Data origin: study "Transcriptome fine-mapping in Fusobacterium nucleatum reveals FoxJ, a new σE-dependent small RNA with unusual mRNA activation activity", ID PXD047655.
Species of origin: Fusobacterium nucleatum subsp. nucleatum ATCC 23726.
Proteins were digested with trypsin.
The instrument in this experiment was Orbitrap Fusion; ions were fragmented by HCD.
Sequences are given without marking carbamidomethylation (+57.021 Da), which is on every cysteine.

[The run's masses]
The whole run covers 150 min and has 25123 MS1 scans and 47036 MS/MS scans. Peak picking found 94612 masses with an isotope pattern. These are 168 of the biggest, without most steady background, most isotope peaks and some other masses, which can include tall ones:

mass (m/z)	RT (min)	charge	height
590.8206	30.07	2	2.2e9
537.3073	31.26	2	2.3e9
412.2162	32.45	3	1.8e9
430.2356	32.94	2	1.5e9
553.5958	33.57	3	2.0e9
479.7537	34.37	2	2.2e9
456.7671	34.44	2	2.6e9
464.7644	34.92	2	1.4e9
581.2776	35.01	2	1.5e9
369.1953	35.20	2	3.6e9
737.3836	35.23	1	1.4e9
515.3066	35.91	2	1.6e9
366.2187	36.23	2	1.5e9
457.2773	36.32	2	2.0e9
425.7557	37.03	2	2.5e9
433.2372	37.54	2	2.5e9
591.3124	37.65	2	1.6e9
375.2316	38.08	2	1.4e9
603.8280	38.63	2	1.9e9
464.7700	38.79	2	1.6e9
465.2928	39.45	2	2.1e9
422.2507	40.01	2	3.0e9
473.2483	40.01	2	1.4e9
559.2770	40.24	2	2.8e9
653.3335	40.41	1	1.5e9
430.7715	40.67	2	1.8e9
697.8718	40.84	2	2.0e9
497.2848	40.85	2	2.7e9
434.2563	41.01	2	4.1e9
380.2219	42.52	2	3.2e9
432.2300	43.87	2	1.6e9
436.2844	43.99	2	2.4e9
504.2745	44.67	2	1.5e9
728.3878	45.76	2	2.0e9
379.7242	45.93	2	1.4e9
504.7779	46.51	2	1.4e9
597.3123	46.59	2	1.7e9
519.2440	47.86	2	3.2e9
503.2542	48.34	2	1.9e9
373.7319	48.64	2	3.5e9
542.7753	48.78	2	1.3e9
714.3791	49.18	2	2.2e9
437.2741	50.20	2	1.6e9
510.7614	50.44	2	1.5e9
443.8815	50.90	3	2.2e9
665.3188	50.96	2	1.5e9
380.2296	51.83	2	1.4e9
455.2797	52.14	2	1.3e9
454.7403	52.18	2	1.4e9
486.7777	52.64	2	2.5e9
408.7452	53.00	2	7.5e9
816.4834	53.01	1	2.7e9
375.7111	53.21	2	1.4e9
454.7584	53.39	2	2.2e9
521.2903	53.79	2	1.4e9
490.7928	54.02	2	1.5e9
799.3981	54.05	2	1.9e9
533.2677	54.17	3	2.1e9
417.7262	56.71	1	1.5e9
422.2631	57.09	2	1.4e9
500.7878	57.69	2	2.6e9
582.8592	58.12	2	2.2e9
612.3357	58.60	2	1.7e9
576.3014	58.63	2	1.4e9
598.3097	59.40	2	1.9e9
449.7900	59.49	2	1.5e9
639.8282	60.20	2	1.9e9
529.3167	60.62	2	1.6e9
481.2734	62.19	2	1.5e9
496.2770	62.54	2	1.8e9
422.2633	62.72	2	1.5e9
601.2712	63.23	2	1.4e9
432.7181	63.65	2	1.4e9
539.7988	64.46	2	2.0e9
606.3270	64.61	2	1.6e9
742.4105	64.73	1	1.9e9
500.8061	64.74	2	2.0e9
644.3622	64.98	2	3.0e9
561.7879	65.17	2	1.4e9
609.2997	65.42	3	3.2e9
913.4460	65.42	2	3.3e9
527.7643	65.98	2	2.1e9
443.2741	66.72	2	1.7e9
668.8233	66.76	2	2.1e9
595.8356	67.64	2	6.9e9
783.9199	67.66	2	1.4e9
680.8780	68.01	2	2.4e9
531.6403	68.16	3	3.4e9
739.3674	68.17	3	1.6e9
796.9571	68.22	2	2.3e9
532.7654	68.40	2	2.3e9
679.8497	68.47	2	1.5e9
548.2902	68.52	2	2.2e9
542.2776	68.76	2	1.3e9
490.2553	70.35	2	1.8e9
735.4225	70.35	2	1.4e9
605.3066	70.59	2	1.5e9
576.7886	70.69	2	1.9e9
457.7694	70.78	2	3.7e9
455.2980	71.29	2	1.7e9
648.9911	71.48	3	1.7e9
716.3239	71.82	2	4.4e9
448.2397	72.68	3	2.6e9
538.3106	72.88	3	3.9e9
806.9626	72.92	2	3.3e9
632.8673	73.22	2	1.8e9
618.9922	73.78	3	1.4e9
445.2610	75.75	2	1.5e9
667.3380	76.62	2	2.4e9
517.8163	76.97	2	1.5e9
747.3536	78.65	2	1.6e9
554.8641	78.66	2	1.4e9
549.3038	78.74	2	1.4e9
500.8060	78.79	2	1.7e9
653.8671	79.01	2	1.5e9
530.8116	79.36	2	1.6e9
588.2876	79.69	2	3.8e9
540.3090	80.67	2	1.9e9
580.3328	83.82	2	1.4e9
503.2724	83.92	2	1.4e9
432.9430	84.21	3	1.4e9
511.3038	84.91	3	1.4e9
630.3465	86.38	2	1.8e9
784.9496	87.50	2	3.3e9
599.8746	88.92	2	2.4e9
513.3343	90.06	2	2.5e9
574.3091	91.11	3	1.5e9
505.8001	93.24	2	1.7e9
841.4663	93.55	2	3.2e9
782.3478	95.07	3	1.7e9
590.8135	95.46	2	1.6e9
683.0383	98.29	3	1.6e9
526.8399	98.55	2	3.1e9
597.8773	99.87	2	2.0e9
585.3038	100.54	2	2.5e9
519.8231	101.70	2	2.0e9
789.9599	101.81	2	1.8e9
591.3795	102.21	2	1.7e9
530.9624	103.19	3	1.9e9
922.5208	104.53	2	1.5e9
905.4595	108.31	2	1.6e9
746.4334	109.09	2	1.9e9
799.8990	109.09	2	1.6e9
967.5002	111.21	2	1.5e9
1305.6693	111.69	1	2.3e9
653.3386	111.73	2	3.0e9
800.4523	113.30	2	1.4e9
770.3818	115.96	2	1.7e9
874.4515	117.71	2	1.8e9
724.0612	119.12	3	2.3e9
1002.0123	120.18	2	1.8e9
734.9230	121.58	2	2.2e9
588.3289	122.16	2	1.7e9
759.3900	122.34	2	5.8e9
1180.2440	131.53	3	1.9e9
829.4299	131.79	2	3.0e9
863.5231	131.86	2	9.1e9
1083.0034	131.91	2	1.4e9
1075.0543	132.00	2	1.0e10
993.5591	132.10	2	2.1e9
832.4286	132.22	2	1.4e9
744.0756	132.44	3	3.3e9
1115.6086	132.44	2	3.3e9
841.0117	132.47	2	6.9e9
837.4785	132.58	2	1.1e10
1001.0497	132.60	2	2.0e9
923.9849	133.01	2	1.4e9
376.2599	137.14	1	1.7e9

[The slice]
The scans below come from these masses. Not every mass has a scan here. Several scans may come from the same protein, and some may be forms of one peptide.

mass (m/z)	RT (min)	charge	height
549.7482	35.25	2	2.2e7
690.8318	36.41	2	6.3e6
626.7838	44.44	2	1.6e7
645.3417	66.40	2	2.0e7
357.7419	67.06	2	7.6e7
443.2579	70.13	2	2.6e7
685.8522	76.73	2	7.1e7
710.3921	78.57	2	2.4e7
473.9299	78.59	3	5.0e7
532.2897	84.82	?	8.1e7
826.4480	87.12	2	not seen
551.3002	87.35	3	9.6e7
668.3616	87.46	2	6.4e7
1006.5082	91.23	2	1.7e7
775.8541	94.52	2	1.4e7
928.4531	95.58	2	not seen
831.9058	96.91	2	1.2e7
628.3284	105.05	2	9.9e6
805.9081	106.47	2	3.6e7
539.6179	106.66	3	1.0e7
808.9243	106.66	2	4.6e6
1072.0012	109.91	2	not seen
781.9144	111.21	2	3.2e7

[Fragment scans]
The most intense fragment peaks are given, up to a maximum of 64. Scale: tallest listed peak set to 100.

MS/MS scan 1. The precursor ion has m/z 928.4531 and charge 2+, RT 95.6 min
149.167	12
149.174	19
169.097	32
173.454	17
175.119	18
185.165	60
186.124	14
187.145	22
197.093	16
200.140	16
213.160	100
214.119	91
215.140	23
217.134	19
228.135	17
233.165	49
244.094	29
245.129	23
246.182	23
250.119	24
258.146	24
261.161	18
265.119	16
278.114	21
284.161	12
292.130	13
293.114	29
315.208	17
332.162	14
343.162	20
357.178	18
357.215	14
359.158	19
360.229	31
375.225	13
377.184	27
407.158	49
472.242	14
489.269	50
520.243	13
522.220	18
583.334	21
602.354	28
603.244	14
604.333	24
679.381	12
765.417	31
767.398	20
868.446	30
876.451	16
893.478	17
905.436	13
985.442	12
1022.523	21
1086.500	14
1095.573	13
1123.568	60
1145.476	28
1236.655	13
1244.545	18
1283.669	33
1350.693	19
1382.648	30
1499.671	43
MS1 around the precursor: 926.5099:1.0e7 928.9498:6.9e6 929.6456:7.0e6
Shortlist: {"VNYENITEQYINEVK": 0.90}
Protein: AlgX/AlgJ SGNH hydrolase-like domain-containing protein (HMPREF0397_1937, D5RFF2)
Peaks accounted for: 246.18 y2+, 375.23 y3+, 489.27 y4+, 602.35 y5+, 765.42 y6+, 893.48 y7+, 1022.52 y8+, 1123.57 y9+, 1236.66 y10+, 1350.69 y11+, 214.12 b2+, 377.18 b3+, 357.22 y3-H2O+, 472.24 y4-NH3+, 876.45 y7-NH3+, 197.09 b2-NH3+, 603.24 b5-NH3+, 186.12 a2+, 343.16 NEV internal, 357.18 ENI internal, 359.16 TEQ internal, 407.16 NYE internal, 520.24 YENI internal, 522.22 TEQY internal

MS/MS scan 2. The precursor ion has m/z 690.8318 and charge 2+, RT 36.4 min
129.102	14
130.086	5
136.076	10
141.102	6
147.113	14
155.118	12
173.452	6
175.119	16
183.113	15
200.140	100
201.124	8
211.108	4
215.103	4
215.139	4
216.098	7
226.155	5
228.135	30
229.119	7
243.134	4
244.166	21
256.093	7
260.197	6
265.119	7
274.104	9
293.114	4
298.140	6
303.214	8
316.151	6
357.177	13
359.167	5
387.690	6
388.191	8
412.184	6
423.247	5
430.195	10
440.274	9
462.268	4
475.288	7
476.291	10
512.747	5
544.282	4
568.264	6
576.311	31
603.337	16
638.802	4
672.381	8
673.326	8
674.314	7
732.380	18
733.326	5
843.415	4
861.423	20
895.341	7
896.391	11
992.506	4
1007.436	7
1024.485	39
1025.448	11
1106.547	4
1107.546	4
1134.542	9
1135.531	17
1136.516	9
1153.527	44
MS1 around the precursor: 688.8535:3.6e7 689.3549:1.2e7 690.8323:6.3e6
Shortlist: {"NIEYEEYHRK": 0.99}
Protein: AlgX/AlgJ SGNH hydrolase-like domain-containing protein (HMPREF0397_1937, D5RFF2)
Peaks accounted for: 147.11 y1+, 303.21 y2+, 440.27 y3+, 603.34 y4+, 732.38 y5+, 861.42 y6+, 1024.49 y7+, 512.75 y7++, 1153.53 y8+, 228.14 b2+, 357.18 b3+, 129.10 y1-H2O+, 130.09 y1-NH3+, 423.25 y3-NH3+, 843.42 y6-H2O+, 568.26 y8-H2O++, 211.11 b2-NH3+, 200.14 a2+, 215.14 IE-CO internal, 243.13 IE internal, 265.12 EY-CO internal, 293.11 EY internal, 136.08 Imm-Y

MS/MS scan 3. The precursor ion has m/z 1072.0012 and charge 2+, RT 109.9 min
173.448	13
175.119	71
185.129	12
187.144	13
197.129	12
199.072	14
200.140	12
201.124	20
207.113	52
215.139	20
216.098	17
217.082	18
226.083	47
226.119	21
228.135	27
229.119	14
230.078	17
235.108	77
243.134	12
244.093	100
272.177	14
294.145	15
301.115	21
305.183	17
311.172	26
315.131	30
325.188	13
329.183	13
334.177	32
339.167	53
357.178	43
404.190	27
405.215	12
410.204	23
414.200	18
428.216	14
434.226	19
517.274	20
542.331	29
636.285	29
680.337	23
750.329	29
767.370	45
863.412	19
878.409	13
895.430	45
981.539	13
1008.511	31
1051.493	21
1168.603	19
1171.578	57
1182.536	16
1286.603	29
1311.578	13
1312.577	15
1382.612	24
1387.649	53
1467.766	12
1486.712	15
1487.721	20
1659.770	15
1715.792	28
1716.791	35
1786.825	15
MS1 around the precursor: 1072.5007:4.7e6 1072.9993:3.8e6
Shortlist: {"ENLAGGDVTDYIQSYINDR": 0.99}
Protein: AlgX/AlgJ SGNH hydrolase-like domain-containing protein (HMPREF0397_1937, D5RFF2)
Peaks accounted for: 175.12 y1+, 404.19 y3+, 517.27 y4+, 680.34 y5+, 767.37 y6+, 895.43 y7+, 1008.51 y8+, 1171.58 y9+, 1286.60 y10+, 1387.65 y11+, 1486.71 y12+, 1715.79 y15+, 1786.83 y16+, 244.09 b2+, 357.18 b3+, 428.22 b4+, 878.41 y7-NH3+, 226.08 b2-H2O+, 339.17 b3-H2O+, 410.20 b4-H2O+, 216.10 a2+, 329.18 a3+, 185.13 LA internal, 199.07 TD-H2O internal, 200.14 NL-CO internal, 201.12 VT internal, 217.08 TD internal, 228.14 NL internal, 230.08 ND internal, 301.12 AGGD internal, 405.22 YIQ internal, 1487.72 y12+ 13C, 1716.79 y15+ 13C

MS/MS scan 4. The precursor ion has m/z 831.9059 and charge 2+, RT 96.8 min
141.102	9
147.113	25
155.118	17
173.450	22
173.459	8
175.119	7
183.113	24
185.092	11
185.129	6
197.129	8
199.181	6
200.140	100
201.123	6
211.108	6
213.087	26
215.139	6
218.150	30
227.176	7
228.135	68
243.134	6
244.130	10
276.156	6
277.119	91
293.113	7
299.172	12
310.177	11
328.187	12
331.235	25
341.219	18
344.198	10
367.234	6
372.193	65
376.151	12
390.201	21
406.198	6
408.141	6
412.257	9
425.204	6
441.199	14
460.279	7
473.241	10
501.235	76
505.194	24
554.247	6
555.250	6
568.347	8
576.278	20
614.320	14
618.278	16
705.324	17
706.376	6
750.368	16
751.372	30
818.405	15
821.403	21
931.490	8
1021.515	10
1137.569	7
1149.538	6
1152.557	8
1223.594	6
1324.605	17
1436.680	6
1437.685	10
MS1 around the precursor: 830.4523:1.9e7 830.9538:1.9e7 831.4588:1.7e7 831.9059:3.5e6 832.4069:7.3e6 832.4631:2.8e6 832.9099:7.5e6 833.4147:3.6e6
Shortlist: {"NLPDYEIIEWNEK": 0.99}
Protein: Glycosyltransferase (HMPREF0397_0555, D5RBH0)
Peaks accounted for: 147.11 y1+, 276.16 y2+, 390.20 y3+, 576.28 y4+, 705.32 y5+, 818.41 y6+, 931.49 y7+, 1223.59 y9+, 228.14 b2+, 372.19 y3-H2O+, 211.11 b2-NH3+, 200.14 a2+, 376.15 PDY internal, 406.20 YEI internal, 408.14 DYE internal, 505.19 PDYE internal, 618.28 PDYEI internal
Likely also present: LNLALSNIAPVEDYK, charge 2, m/z 830.45; its peaks: 310.18 y2+, 341.22 b3+, 412.26 b4+, 425.20 y3+, 554.25 y4+, 750.37 y6+, 821.40 y7+

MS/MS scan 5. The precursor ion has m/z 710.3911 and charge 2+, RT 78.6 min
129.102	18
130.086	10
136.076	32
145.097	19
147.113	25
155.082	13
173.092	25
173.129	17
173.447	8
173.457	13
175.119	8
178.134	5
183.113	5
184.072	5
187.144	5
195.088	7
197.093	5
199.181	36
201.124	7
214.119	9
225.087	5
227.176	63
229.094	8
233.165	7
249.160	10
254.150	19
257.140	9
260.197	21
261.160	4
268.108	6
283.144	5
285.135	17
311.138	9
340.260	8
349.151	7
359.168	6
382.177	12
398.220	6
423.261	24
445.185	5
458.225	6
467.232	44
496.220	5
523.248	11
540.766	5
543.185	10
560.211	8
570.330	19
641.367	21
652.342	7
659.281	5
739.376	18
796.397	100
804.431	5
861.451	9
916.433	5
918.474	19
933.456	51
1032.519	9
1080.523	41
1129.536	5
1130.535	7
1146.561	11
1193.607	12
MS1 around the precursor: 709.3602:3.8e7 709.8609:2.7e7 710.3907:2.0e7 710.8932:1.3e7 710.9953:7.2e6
Shortlist: {"LLIFHGSYLNSR": 0.99}
Protein: AlgX/AlgJ SGNH hydrolase-like domain-containing protein (HMPREF0397_1937, D5RFF2)
Peaks accounted for: 175.12 y1+, 652.34 y5+, 739.38 y6+, 796.40 y7+, 933.46 y8+, 467.23 y8++, 1080.52 y9+, 540.77 y9++, 1193.61 y10+, 227.18 b2+, 340.26 b3+, 359.17 y3-NH3+, 916.43 y8-NH3+, 458.23 y8-H2O++, 199.18 a2+, 195.09 HG internal, 233.17 IF-CO internal, 257.14 FH-CO internal, 261.16 IF internal, 285.14 FH internal, 398.22 IFH internal, 445.19 HGSY internal, 136.08 Imm-Y
Likely also present: ATVNNGGYAFYLK, charge 2, m/z 709.36; its peaks: 147.11 y1+, 173.09 b2+, 260.20 y2+, 423.26 y3+, 570.33 y4+, 641.37 y5+, 804.43 y6+, 861.45 y7+, 918.47 y8+, 1032.52 y9+, 1146.56 y10+

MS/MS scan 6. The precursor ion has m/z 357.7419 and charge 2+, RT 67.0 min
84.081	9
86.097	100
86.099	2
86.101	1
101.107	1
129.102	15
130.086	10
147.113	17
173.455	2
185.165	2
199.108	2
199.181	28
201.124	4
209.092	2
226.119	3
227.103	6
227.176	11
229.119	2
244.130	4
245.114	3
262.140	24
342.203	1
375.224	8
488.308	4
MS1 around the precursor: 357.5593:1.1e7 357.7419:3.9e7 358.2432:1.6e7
Shortlist: unknown

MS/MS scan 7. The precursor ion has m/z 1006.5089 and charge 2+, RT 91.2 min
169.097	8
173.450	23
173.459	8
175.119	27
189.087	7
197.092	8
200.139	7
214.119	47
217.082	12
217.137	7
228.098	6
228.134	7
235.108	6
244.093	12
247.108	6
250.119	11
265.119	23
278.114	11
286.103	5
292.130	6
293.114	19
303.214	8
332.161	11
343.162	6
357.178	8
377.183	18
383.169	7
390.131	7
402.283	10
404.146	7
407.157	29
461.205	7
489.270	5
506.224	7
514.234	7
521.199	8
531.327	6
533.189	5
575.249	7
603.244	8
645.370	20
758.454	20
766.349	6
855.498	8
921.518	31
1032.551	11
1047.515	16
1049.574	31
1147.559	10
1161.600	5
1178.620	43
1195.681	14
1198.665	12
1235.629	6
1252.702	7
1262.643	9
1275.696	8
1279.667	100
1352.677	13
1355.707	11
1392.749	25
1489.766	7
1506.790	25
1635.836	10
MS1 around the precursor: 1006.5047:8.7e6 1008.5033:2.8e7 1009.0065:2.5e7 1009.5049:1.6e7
Compared with scan 1, the neutral mass is about 156.11 Da heavier. Recurring here: that scan's b2+ and b3+. Moved by the same mass: that scan's y2+ to 402.28 (y3+ here), y3+ to 531.33 (y4+ here), y4+ to 645.37 (y5+ here), y5+ to 758.45 (y6+ here), y6+ to 921.52 (y7+ here).
Shortlist: {"VNYENITEQYINEVKR": 0.99}
Protein: AlgX/AlgJ SGNH hydrolase-like domain-containing protein (HMPREF0397_1937, D5RFF2)
Peaks accounted for: 175.12 y1+, 303.21 y2+, 402.28 y3+, 531.33 y4+, 645.37 y5+, 758.45 y6+, 921.52 y7+, 1049.57 y8+, 1178.62 y9+, 1279.67 y10+, 1392.75 y11+, 1506.79 y12+, 1635.84 y13+, 214.12 b2+, 377.18 b3+, 506.22 b4+, 1032.55 y8-NH3+, 1161.60 y9-NH3+, 1262.64 y10-NH3+, 1489.77 y12-NH3+, 197.09 b2-NH3+, 603.24 b5-NH3+, 200.14 NI-CO internal, 228.13 NI internal, 244.09 EN internal, 250.12 NY-CO internal, 265.12 YE-CO internal, 278.11 NY internal, 292.13 QY internal, 293.11 YE internal, 343.16 NEV internal, 357.18 ENI internal, 407.16 NYE internal, 521.20 NYEN internal

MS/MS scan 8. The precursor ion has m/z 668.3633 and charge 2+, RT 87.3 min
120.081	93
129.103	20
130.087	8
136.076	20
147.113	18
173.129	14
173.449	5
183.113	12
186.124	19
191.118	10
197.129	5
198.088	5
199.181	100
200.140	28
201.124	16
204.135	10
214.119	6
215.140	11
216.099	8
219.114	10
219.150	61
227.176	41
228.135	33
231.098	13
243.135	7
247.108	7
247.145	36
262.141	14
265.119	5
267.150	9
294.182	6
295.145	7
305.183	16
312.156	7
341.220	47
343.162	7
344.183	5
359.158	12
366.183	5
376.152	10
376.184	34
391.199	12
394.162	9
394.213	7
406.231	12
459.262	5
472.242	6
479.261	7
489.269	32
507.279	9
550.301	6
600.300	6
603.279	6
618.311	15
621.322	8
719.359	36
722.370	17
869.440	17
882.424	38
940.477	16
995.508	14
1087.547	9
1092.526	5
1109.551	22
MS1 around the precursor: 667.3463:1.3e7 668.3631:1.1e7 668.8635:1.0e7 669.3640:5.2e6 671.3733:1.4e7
Shortlist: {"IINLYTELNDK": 0.99}
Protein: AlgX/AlgJ SGNH hydrolase-like domain-containing protein (HMPREF0397_1937, D5RFF2)
Peaks accounted for: 147.11 y1+, 262.14 y2+, 376.18 y3+, 489.27 y4+, 618.31 y5+, 719.36 y6+, 882.42 y7+, 995.51 y8+, 1109.55 y9+, 227.18 b2+, 341.22 b3+, 129.10 y1-H2O+, 130.09 y1-NH3+, 359.16 y3-NH3+, 472.24 y4-NH3+, 600.30 y5-H2O+, 1092.53 y9-NH3+, 199.18 a2+, 200.14 IN-CO internal, 215.14 EL-CO internal, 228.14 IN internal, 231.10 TE internal, 243.14 EL internal, 247.11 YT-H2O internal, 265.12 YT internal, 343.16 LND internal, 344.18 TEL internal, 376.15 YTE-H2O internal, 391.20 NLY internal, 394.16 YTE internal, 136.08 Imm-Y
Likely also present: VFFAFTNTTTGK, charge 2, m/z 667.34; its peaks: 204.14 y2+, 247.15 b2+, 305.18 y3+, 394.21 b3+, 406.23 y4+, 507.28 y5+, 621.32 y6+, 722.37 y7+, 869.44 y8+, 940.48 y9+, 1087.55 y10+

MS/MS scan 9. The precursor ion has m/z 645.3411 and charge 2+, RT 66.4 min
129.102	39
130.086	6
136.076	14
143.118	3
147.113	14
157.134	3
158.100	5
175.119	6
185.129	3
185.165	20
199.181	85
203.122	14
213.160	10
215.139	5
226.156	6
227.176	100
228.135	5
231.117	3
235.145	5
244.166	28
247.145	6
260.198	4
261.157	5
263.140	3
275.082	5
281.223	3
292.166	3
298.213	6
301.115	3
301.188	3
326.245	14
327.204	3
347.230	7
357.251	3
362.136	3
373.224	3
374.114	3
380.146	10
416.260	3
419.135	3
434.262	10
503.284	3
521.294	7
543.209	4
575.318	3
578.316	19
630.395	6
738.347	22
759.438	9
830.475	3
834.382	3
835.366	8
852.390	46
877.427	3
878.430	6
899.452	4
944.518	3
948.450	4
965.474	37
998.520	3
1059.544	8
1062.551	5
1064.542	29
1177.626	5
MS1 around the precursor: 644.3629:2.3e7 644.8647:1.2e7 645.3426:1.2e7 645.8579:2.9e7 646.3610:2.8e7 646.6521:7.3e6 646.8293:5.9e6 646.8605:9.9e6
Shortlist: {"KYVYSEYLPK": 0.90}
Protein: AlgX/AlgJ SGNH hydrolase-like domain-containing protein (HMPREF0397_1937, D5RFF2)
Peaks accounted for: 147.11 y1+, 244.17 y2+, 357.25 y3+, 899.45 y7+, 998.52 y8+, 292.17 b2+, 129.10 y1-H2O+, 130.09 y1-NH3+, 226.16 y2-H2O+, 503.28 y4-NH3+, 373.22 b3-H2O+, 136.08 Imm-Y
Likely also present: ILVINCGSSSLK, charge 2, m/z 645.86; its peaks: 227.18 b2+, 260.20 y2+, 326.25 b3+, 347.23 y3+, 434.26 y4+, 521.29 y5+, 578.32 y6+, 738.35 y7+, 852.39 y8+, 965.47 y9+, 1064.54 y10+, 1177.63 y11+

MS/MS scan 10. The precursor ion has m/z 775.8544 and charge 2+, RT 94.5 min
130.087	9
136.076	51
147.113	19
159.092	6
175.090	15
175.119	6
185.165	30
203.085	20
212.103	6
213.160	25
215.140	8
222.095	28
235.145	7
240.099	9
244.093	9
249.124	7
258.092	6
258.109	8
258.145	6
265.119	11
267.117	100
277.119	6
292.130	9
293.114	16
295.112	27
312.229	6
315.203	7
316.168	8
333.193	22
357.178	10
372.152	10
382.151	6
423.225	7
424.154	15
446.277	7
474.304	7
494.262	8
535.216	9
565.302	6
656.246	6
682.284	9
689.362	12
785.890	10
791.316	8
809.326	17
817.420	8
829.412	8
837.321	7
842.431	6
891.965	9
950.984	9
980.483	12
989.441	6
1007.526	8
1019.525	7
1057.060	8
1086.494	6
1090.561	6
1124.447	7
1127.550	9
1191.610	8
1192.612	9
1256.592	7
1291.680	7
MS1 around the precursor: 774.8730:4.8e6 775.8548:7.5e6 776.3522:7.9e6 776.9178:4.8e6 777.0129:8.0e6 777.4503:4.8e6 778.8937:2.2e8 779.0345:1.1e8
Shortlist: {"MYEFYQNEIWK": 0.99}
Protein: Glycosyltransferase (HMPREF0397_0555, D5RBH0)
Peaks accounted for: 147.11 y1+, 333.19 y2+, 446.28 y3+, 689.36 y5+, 817.42 y6+, 980.48 y7+, 1127.55 y8+, 1256.59 y9+, 295.11 b2+, 424.15 b3+, 130.09 y1-NH3+, 316.17 y2-NH3+, 267.12 a2+, 357.18 NEI internal, 372.15 QNE internal, 535.22 YQNE internal, 136.08 Imm-Y, 159.09 Imm-W

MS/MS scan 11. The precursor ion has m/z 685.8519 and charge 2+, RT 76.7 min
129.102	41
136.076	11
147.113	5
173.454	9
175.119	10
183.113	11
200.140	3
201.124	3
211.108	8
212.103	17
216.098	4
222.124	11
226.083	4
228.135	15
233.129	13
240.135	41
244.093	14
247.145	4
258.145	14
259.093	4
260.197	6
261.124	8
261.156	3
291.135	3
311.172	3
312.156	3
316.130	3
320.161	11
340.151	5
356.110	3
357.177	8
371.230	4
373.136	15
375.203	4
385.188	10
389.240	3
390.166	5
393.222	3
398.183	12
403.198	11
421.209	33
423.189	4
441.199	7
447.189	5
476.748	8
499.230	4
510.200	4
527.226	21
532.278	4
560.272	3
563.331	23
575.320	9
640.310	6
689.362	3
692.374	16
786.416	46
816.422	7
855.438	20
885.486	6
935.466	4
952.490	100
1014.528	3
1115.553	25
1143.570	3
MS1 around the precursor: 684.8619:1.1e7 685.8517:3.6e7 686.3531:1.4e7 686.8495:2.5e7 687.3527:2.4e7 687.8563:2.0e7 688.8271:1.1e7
Shortlist: {"INEEVPNWELK": 0.99}
Protein: AlgX/AlgJ SGNH hydrolase-like domain-containing protein (HMPREF0397_1937, D5RFF2)
Peaks accounted for: 147.11 y1+, 260.20 y2+, 389.24 y3+, 575.32 y4+, 689.36 y5+, 786.42 y6+, 885.49 y7+, 1014.53 y8+, 1143.57 y9+, 228.14 b2+, 357.18 b3+, 129.10 y1-H2O+, 371.23 y3-H2O+, 211.11 b2-NH3+, 340.15 b3-NH3+, 200.14 a2+
Likely also present: EKYPYEGIFAR, charge 2, m/z 686.85; its peaks: 175.12 y1+, 258.15 b2+, 393.22 y3+, 421.21 b3+, 563.33 y5+, 692.37 y6+, 855.44 y7+, 952.49 y8+, 1115.55 y9+

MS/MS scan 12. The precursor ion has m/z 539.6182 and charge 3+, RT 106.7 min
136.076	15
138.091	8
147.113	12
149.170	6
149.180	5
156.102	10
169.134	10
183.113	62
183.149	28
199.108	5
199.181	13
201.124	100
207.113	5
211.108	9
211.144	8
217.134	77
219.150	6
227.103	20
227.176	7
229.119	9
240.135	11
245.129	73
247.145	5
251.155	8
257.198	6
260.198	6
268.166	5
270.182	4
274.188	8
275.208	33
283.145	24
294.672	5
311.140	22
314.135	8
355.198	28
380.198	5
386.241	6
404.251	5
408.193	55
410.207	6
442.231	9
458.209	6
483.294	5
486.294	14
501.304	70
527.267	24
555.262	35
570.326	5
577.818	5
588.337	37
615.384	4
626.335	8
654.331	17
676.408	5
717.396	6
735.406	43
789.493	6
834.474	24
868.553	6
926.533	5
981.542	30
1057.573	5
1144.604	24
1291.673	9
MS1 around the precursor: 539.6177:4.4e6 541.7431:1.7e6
Shortlist: {"EVPFYFVFSPEKK": 0.99}
Protein: AlgX/AlgJ SGNH hydrolase-like domain-containing protein (HMPREF0397_1937, D5RFF2)
Peaks accounted for: 147.11 y1+, 275.21 y2+, 404.25 y3+, 501.30 y4+, 251.16 y4++, 588.34 y5+, 294.67 y5++, 735.41 y6+, 834.47 y7+, 981.54 y8+, 1144.60 y9+, 1291.67 y10+, 229.12 b2+, 257.20 y2-H2O+, 386.24 y3-H2O+, 483.29 y4-H2O+, 570.33 y5-H2O+, 717.40 y6-H2O+, 211.11 b2-H2O+, 201.12 a2+, 314.14 SPE internal, 355.20 PEK internal, 408.19 PFY internal, 410.21 YFV internal, 442.23 SPEK internal, 458.21 FYF internal, 555.26 PFYF internal, 654.33 PFYFV internal, 136.08 Imm-Y

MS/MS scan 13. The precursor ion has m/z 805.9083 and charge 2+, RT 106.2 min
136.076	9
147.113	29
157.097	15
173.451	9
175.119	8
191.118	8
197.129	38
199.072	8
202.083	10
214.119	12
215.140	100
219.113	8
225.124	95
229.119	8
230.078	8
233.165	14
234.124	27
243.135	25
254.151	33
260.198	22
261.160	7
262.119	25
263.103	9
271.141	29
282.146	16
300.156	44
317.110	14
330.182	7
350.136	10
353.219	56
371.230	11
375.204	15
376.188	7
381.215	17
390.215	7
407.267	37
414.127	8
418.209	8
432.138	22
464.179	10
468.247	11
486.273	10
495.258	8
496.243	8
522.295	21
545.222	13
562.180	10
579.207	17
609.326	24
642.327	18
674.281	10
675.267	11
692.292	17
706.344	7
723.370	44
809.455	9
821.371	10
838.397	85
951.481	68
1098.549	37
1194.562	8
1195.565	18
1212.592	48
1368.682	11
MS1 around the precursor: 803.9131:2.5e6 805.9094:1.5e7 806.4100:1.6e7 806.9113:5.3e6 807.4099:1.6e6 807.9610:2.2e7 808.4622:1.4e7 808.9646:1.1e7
Shortlist: {"ELGVNFIDNSDFLK": 0.99}
Protein: AlgX/AlgJ SGNH hydrolase-like domain-containing protein (HMPREF0397_1937, D5RFF2)
Peaks accounted for: 147.11 y1+, 260.20 y2+, 407.27 y3+, 522.30 y4+, 609.33 y5+, 723.37 y6+, 838.40 y7+, 951.48 y8+, 1098.55 y9+, 1212.59 y10+, 1368.68 y12+, 243.14 b2+, 300.16 b3+, 706.34 y6-NH3+, 821.37 y7-NH3+, 1195.57 y10-NH3+, 225.12 b2-H2O+, 282.15 b3-H2O+, 381.22 b4-H2O+, 495.26 b5-H2O+, 496.24 b5-NH3+, 642.33 b6-H2O+, 215.14 a2+, 157.10 GV internal, 202.08 NS internal, 214.12 VN internal, 229.12 ID internal, 230.08 DN internal, 233.17 FI-CO internal, 234.12 NF-CO internal, 261.16 FI internal, 262.12 NF internal, 263.10 DF internal, 271.14 GVN internal, 317.11 DNS internal, 350.14 SDF internal, 375.20 NFI internal, 376.19 FID internal, 418.21 GVNF internal, 432.14 DNSD internal, 464.18 NSDF internal

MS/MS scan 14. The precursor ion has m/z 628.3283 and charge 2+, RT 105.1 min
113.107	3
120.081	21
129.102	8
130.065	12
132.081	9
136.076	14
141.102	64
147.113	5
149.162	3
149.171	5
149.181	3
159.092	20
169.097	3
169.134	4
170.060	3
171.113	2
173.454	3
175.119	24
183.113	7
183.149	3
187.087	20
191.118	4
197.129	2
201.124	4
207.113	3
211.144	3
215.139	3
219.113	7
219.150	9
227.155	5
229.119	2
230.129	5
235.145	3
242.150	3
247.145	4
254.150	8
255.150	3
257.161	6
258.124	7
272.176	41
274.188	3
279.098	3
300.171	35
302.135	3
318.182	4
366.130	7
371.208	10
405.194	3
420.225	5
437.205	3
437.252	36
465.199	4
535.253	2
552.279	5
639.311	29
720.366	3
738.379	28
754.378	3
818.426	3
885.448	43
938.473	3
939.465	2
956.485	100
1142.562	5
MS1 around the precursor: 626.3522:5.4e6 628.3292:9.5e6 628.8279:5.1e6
Shortlist: {"LWAFVSDYVR": 0.99}
Protein: Glycosyltransferase (HMPREF0397_0555, D5RBH0)
Peaks accounted for: 175.12 y1+, 274.19 y2+, 437.25 y3+, 552.28 y4+, 639.31 y5+, 738.38 y6+, 885.45 y7+, 956.49 y8+, 1142.56 y9+, 300.17 b2+, 371.21 b3+, 257.16 y2-NH3+, 420.23 y3-NH3+, 535.25 y4-NH3+, 720.37 y6-H2O+, 938.47 y8-H2O+, 939.47 y8-NH3+, 272.18 a2+, 191.12 AF-CO internal, 219.11 AF internal, 219.15 FV-CO internal, 230.13 WA-CO internal, 247.15 FV internal, 258.12 WA internal, 279.10 DY internal, 302.14 VSD internal, 318.18 AFV internal, 366.13 SDY internal, 405.19 WAF internal, 465.20 VSDY internal, 120.08 Imm-F, 136.08 Imm-Y, 159.09 Imm-W

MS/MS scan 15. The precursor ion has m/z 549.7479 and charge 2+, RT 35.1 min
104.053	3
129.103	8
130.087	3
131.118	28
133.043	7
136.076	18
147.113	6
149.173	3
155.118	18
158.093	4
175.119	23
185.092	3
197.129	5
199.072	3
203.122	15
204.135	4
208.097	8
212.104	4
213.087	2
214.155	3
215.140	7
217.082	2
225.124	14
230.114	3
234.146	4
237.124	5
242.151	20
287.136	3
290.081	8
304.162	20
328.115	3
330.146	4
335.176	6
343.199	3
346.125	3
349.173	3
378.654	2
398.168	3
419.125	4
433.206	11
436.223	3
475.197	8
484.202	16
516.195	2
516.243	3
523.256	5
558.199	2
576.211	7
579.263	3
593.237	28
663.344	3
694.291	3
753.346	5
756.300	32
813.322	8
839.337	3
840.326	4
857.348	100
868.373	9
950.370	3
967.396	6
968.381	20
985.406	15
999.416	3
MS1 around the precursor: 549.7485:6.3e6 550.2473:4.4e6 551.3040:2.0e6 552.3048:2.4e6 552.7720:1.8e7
Shortlist: {"IQTYCEER": 0.99}
Protein: AlgX/AlgJ SGNH hydrolase-like domain-containing protein (HMPREF0397_1937, D5RFF2)
Peaks accounted for: 175.12 y1+, 304.16 y2+, 433.21 y3+, 593.24 y4+, 756.30 y5+, 378.65 y5++, 857.35 y6+, 985.41 y7+, 242.15 b2+, 343.20 b3+, 158.09 y1-NH3+, 287.14 y2-NH3+, 576.21 y4-NH3+, 839.34 y6-H2O+, 840.33 y6-NH3+, 967.40 y7-H2O+, 968.38 y7-NH3+, 484.20 y7-H2O++, 225.12 b2-NH3+, 214.16 a2+, 212.10 QT-H2O internal, 230.11 QT internal, 290.08 CE internal, 419.13 CEE internal, 133.04 Imm-C(cam), 136.08 Imm-Y

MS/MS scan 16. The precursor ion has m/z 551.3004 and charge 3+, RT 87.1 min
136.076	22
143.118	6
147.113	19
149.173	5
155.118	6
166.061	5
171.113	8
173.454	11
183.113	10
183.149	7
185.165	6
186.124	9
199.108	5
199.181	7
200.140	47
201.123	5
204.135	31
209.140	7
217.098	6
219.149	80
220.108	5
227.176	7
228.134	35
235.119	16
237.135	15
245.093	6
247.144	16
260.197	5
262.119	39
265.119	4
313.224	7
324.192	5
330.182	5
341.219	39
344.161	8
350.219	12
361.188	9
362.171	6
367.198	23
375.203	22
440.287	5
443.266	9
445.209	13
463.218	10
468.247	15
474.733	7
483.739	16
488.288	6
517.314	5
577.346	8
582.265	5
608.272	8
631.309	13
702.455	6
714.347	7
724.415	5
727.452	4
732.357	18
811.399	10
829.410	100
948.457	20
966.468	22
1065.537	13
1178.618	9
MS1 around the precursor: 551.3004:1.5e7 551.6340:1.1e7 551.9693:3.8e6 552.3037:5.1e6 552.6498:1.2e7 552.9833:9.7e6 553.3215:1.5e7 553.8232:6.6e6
Shortlist: {"VFNLLVHPTYTYGK": 0.99}
Protein: AlgX/AlgJ SGNH hydrolase-like domain-containing protein (HMPREF0397_1937, D5RFF2)
Peaks accounted for: 147.11 y1+, 204.14 y2+, 367.20 y3+, 468.25 y4+, 631.31 y5+, 732.36 y6+, 829.41 y7+, 966.47 y8+, 483.74 y8++, 1065.54 y9+, 1178.62 y10+, 247.14 b2+, 361.19 b3+, 186.12 y2-H2O+, 714.35 y6-H2O+, 811.40 y7-H2O+, 948.46 y8-H2O+, 474.73 y8-H2O++, 344.16 b3-NH3+, 219.15 a2+, 171.11 PT-CO internal, 199.11 PT internal, 199.18 LL-CO internal, 200.14 NL-CO internal, 209.14 VH-CO internal, 227.18 LL internal, 228.13 NL internal, 235.12 HP internal, 237.14 VH internal, 262.12 FN internal, 265.12 TY internal, 341.22 NLL internal, 350.22 LVH internal, 362.17 PTY internal, 375.20 FNL internal, 440.29 NLLV internal, 463.22 PTYT internal, 488.29 FNLL internal, 136.08 Imm-Y

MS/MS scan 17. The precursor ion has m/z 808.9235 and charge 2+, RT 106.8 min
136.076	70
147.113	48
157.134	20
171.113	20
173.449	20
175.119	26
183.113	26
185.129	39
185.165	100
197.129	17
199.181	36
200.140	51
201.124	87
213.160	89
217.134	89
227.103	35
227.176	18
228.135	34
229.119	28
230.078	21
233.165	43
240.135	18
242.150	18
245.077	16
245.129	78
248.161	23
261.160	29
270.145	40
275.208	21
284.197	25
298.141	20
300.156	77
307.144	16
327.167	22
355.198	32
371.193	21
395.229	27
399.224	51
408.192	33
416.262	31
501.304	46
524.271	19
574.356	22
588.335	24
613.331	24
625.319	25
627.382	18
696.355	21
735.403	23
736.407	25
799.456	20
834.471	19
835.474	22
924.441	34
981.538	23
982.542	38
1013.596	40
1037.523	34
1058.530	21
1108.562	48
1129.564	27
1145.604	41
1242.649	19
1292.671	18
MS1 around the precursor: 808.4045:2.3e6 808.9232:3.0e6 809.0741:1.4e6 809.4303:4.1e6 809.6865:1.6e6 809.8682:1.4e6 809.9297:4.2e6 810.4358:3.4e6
Same neutral mass as scan 12, at another charge and at about the same time. Recurring here: that scan's b2+, y1+, y2+, y4+, y5+, y6+, y7+ and y8+.
Shortlist: {"EVPFYFVFSPEKK": 0.99}
Protein: AlgX/AlgJ SGNH hydrolase-like domain-containing protein (HMPREF0397_1937, D5RFF2)
Peaks accounted for: 147.11 y1+, 275.21 y2+, 501.30 y4+, 588.34 y5+, 735.40 y6+, 834.47 y7+, 981.54 y8+, 229.12 b2+, 201.12 a2+, 136.08 Imm-Y

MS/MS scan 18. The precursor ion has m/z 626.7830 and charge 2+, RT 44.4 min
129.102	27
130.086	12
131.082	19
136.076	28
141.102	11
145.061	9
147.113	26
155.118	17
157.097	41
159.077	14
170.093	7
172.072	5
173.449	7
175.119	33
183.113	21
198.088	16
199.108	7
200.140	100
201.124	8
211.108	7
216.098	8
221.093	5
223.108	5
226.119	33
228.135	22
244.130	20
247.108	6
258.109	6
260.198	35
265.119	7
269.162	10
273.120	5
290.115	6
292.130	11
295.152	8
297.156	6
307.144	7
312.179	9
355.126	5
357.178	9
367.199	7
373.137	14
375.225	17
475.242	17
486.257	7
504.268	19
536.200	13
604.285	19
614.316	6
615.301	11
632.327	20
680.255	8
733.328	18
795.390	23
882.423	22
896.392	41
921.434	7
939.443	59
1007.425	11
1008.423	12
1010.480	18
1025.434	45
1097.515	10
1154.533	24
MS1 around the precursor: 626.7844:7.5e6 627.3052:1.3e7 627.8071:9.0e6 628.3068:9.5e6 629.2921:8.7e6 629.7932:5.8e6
Relative to scan 2, this peptide measures about 128.10 Da lighter. Shared peaks include scan 2's b2+ and b3+. Moved by the same mass: scan 2's y2+ to 175.12 (y1+ here), y3+ to 312.18 (y2+ here), y4+ to 475.24 (y3+ here), y5+ to 604.29 (y4+ here), y6+ to 733.33 (y5+ here).
Shortlist: {"NIEYEEYHR": 0.99}
Protein: AlgX/AlgJ SGNH hydrolase-like domain-containing protein (HMPREF0397_1937, D5RFF2)
Peaks accounted for: 175.12 y1+, 312.18 y2+, 475.24 y3+, 604.29 y4+, 733.33 y5+, 896.39 y6+, 1025.43 y7+, 228.14 b2+, 357.18 b3+, 295.15 y2-NH3+, 1007.43 y7-H2O+, 211.11 b2-NH3+, 200.14 a2+, 136.08 Imm-Y, 1008.42 y7-H2O+ 13C
Likely also present: VGSAGSYQEDIK, charge 2, m/z 627.30; its peaks: 147.11 y1+, 157.10 b2+, 244.13 b3+, 260.20 y2+, 375.23 y3+, 504.27 y4+, 632.33 y5+, 795.39 y6+, 882.42 y7+, 939.44 y8+, 1010.48 y9+, 1097.52 y10+, 1154.53 y11+

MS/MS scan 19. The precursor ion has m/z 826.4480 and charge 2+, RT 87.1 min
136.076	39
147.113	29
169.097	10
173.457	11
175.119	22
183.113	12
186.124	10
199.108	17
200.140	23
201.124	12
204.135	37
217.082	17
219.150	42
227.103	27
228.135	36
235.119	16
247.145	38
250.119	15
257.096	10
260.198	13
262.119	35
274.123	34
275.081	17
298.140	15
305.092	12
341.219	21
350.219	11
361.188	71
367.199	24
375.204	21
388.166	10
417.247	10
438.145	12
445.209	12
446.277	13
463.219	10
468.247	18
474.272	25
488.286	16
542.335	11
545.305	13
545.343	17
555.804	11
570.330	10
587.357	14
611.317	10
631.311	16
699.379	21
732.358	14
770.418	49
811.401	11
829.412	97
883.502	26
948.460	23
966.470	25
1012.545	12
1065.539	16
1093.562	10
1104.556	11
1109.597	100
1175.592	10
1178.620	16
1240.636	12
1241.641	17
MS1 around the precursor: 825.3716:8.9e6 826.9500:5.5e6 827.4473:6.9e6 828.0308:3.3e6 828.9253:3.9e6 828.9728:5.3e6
The same neutral mass as scan 16, at another charge and at about the same time. Shared peaks include that scan's y3+, y4+, y5+, y6+, y7+, y8+, y9+ and y10+.
Shortlist: {"VFNLLVHPTYTYGK": 0.99}
Protein: AlgX/AlgJ SGNH hydrolase-like domain-containing protein (HMPREF0397_1937, D5RFF2)
Peaks accounted for: 147.11 y1+, 204.14 y2+, 367.20 y3+, 468.25 y4+, 631.31 y5+, 732.36 y6+, 829.41 y7+, 966.47 y8+, 1065.54 y9+, 1178.62 y10+, 247.15 b2+, 361.19 b3+, 474.27 b4+, 587.36 b5+, 186.12 y2-H2O+, 811.40 y7-H2O+, 948.46 y8-H2O+, 570.33 b5-NH3+, 219.15 a2+, 446.28 a4+, 199.11 PT internal, 200.14 NL-CO internal, 228.14 NL internal, 235.12 HP internal, 262.12 FN internal, 341.22 NLL internal, 350.22 LVH internal, 375.20 FNL internal, 463.22 PTYT internal, 488.29 FNLL internal, 136.08 Imm-Y

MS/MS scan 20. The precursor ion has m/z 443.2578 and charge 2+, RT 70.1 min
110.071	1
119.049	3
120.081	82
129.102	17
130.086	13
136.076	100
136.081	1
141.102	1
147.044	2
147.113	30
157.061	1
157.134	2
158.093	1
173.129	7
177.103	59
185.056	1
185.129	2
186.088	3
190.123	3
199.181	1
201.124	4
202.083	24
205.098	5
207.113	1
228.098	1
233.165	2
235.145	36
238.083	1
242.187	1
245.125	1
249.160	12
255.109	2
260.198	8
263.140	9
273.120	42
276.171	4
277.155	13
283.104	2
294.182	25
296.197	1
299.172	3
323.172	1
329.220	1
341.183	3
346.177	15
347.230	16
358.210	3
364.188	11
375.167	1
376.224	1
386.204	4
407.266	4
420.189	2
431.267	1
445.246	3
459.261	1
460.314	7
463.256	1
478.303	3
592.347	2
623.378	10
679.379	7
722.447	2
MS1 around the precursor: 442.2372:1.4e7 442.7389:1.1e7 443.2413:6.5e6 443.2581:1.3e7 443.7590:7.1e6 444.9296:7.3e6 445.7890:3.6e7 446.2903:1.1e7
Shortlist: {"YVYLSIK": 0.99}
Protein: AlgX/AlgJ SGNH hydrolase-like domain-containing protein (HMPREF0397_1937, D5RFF2)
Peaks accounted for: 147.11 y1+, 260.20 y2+, 347.23 y3+, 460.31 y4+, 623.38 y5+, 722.45 y6+, 263.14 b2+, 129.10 y1-H2O+, 130.09 y1-NH3+, 242.19 y2-H2O+, 329.22 y3-H2O+, 235.15 a2+, 346.18 YLS-H2O internal, 364.19 YLS internal, 376.22 VYL internal, 463.26 VYLS internal, 136.08 Imm-Y
Likely also present: GFSNAIFK, charge 2, m/z 442.24; its peaks: 205.10 b2+, 294.18 y2+, 407.27 y3+, 478.30 y4+, 592.35 y5+, 679.38 y6+

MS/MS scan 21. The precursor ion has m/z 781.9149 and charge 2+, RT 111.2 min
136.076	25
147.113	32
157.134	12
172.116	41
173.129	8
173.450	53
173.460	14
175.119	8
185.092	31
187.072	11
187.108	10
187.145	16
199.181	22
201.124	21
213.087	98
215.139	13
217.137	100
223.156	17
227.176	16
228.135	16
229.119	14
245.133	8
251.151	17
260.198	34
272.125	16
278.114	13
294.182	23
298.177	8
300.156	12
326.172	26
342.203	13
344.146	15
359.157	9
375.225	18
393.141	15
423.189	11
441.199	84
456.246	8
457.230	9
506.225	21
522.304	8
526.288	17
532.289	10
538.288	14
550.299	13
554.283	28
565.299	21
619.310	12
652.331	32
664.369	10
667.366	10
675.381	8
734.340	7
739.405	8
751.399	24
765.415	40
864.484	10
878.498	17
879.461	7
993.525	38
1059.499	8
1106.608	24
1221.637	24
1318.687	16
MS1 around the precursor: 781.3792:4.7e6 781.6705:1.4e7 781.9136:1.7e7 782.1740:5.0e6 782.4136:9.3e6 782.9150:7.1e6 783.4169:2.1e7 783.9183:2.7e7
Shortlist: {"MIPDIDILNYDIK": 0.99}
Protein: AlgX/AlgJ SGNH hydrolase-like domain-containing protein (HMPREF0397_1937, D5RFF2)
Peaks accounted for: 147.11 y1+, 260.20 y2+, 375.23 y3+, 538.29 y4+, 652.33 y5+, 765.42 y6+, 878.50 y7+, 993.53 y8+, 1106.61 y9+, 1221.64 y10+, 1318.69 y11+, 245.13 b2+, 217.14 a2+, 326.17 IPD internal, 342.20 IDI internal, 344.15 DID internal, 393.14 NYD internal, 441.20 PDID internal, 456.25 DILN internal, 457.23 DIDI internal, 506.23 LNYD internal, 554.28 PDIDI internal, 667.37 PDIDIL internal, 136.08 Imm-Y

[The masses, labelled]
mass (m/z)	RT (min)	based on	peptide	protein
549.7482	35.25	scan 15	IQTYCEER	AlgX/AlgJ SGNH hydrolase-like domain-containing protein (D5RFF2)
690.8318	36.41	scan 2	NIEYEEYHRK	AlgX/AlgJ SGNH hydrolase-like domain-containing protein (D5RFF2)
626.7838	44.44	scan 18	NIEYEEYHR	AlgX/AlgJ SGNH hydrolase-like domain-containing protein (D5RFF2)
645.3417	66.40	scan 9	KYVYSEYLPK	AlgX/AlgJ SGNH hydrolase-like domain-containing protein (D5RFF2)
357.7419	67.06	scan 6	not assigned	-
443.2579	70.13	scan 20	YVYLSIK	AlgX/AlgJ SGNH hydrolase-like domain-containing protein (D5RFF2)
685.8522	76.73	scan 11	INEEVPNWELK	AlgX/AlgJ SGNH hydrolase-like domain-containing protein (D5RFF2)
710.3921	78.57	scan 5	LLIFHGSYLNSR	AlgX/AlgJ SGNH hydrolase-like domain-containing protein (D5RFF2)
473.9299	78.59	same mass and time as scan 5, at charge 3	LLIFHGSYLNSR	AlgX/AlgJ SGNH hydrolase-like domain-containing protein (D5RFF2)
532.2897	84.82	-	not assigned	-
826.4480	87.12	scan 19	VFNLLVHPTYTYGK	AlgX/AlgJ SGNH hydrolase-like domain-containing protein (D5RFF2)
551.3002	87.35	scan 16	VFNLLVHPTYTYGK	AlgX/AlgJ SGNH hydrolase-like domain-containing protein (D5RFF2)
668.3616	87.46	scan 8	IINLYTELNDK	AlgX/AlgJ SGNH hydrolase-like domain-containing protein (D5RFF2)
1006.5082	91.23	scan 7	VNYENITEQYINEVKR	AlgX/AlgJ SGNH hydrolase-like domain-containing protein (D5RFF2)
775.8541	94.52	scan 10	MYEFYQNEIWK	Glycosyltransferase (D5RBH0)
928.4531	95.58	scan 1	VNYENITEQYINEVK	AlgX/AlgJ SGNH hydrolase-like domain-containing protein (D5RFF2)
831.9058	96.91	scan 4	NLPDYEIIEWNEK	Glycosyltransferase (D5RBH0)
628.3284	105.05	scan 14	LWAFVSDYVR	Glycosyltransferase (D5RBH0)
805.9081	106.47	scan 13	ELGVNFIDNSDFLK	AlgX/AlgJ SGNH hydrolase-like domain-containing protein (D5RFF2)
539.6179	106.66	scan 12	EVPFYFVFSPEKK	AlgX/AlgJ SGNH hydrolase-like domain-containing protein (D5RFF2)
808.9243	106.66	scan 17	EVPFYFVFSPEKK	AlgX/AlgJ SGNH hydrolase-like domain-containing protein (D5RFF2)
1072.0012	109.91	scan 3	ENLAGGDVTDYIQSYINDR	AlgX/AlgJ SGNH hydrolase-like domain-containing protein (D5RFF2)
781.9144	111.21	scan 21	MIPDIDILNYDIK	AlgX/AlgJ SGNH hydrolase-like domain-containing protein (D5RFF2)

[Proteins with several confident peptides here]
- Scans 1, 2, 3, 5, 7, 8, 9, 11, 12, 13, 15, 16, 17, 18, 19, 20 and 21: 15 peptides of AlgX/AlgJ SGNH hydrolase-like domain-containing protein (HMPREF0397_1937, D5RFF2). These scans cover residues 45-63, 70-94, 105-114, 122-151, 169-182, 248-274, 297-308, 381-393 and 416-422 of its 465 residues.
- Scans 4, 10 and 14: 3 peptides of Glycosyltransferase (HMPREF0397_0555, D5RBH0). These scans cover residues 29-41, 63-72 and 129-139 of its 243 residues.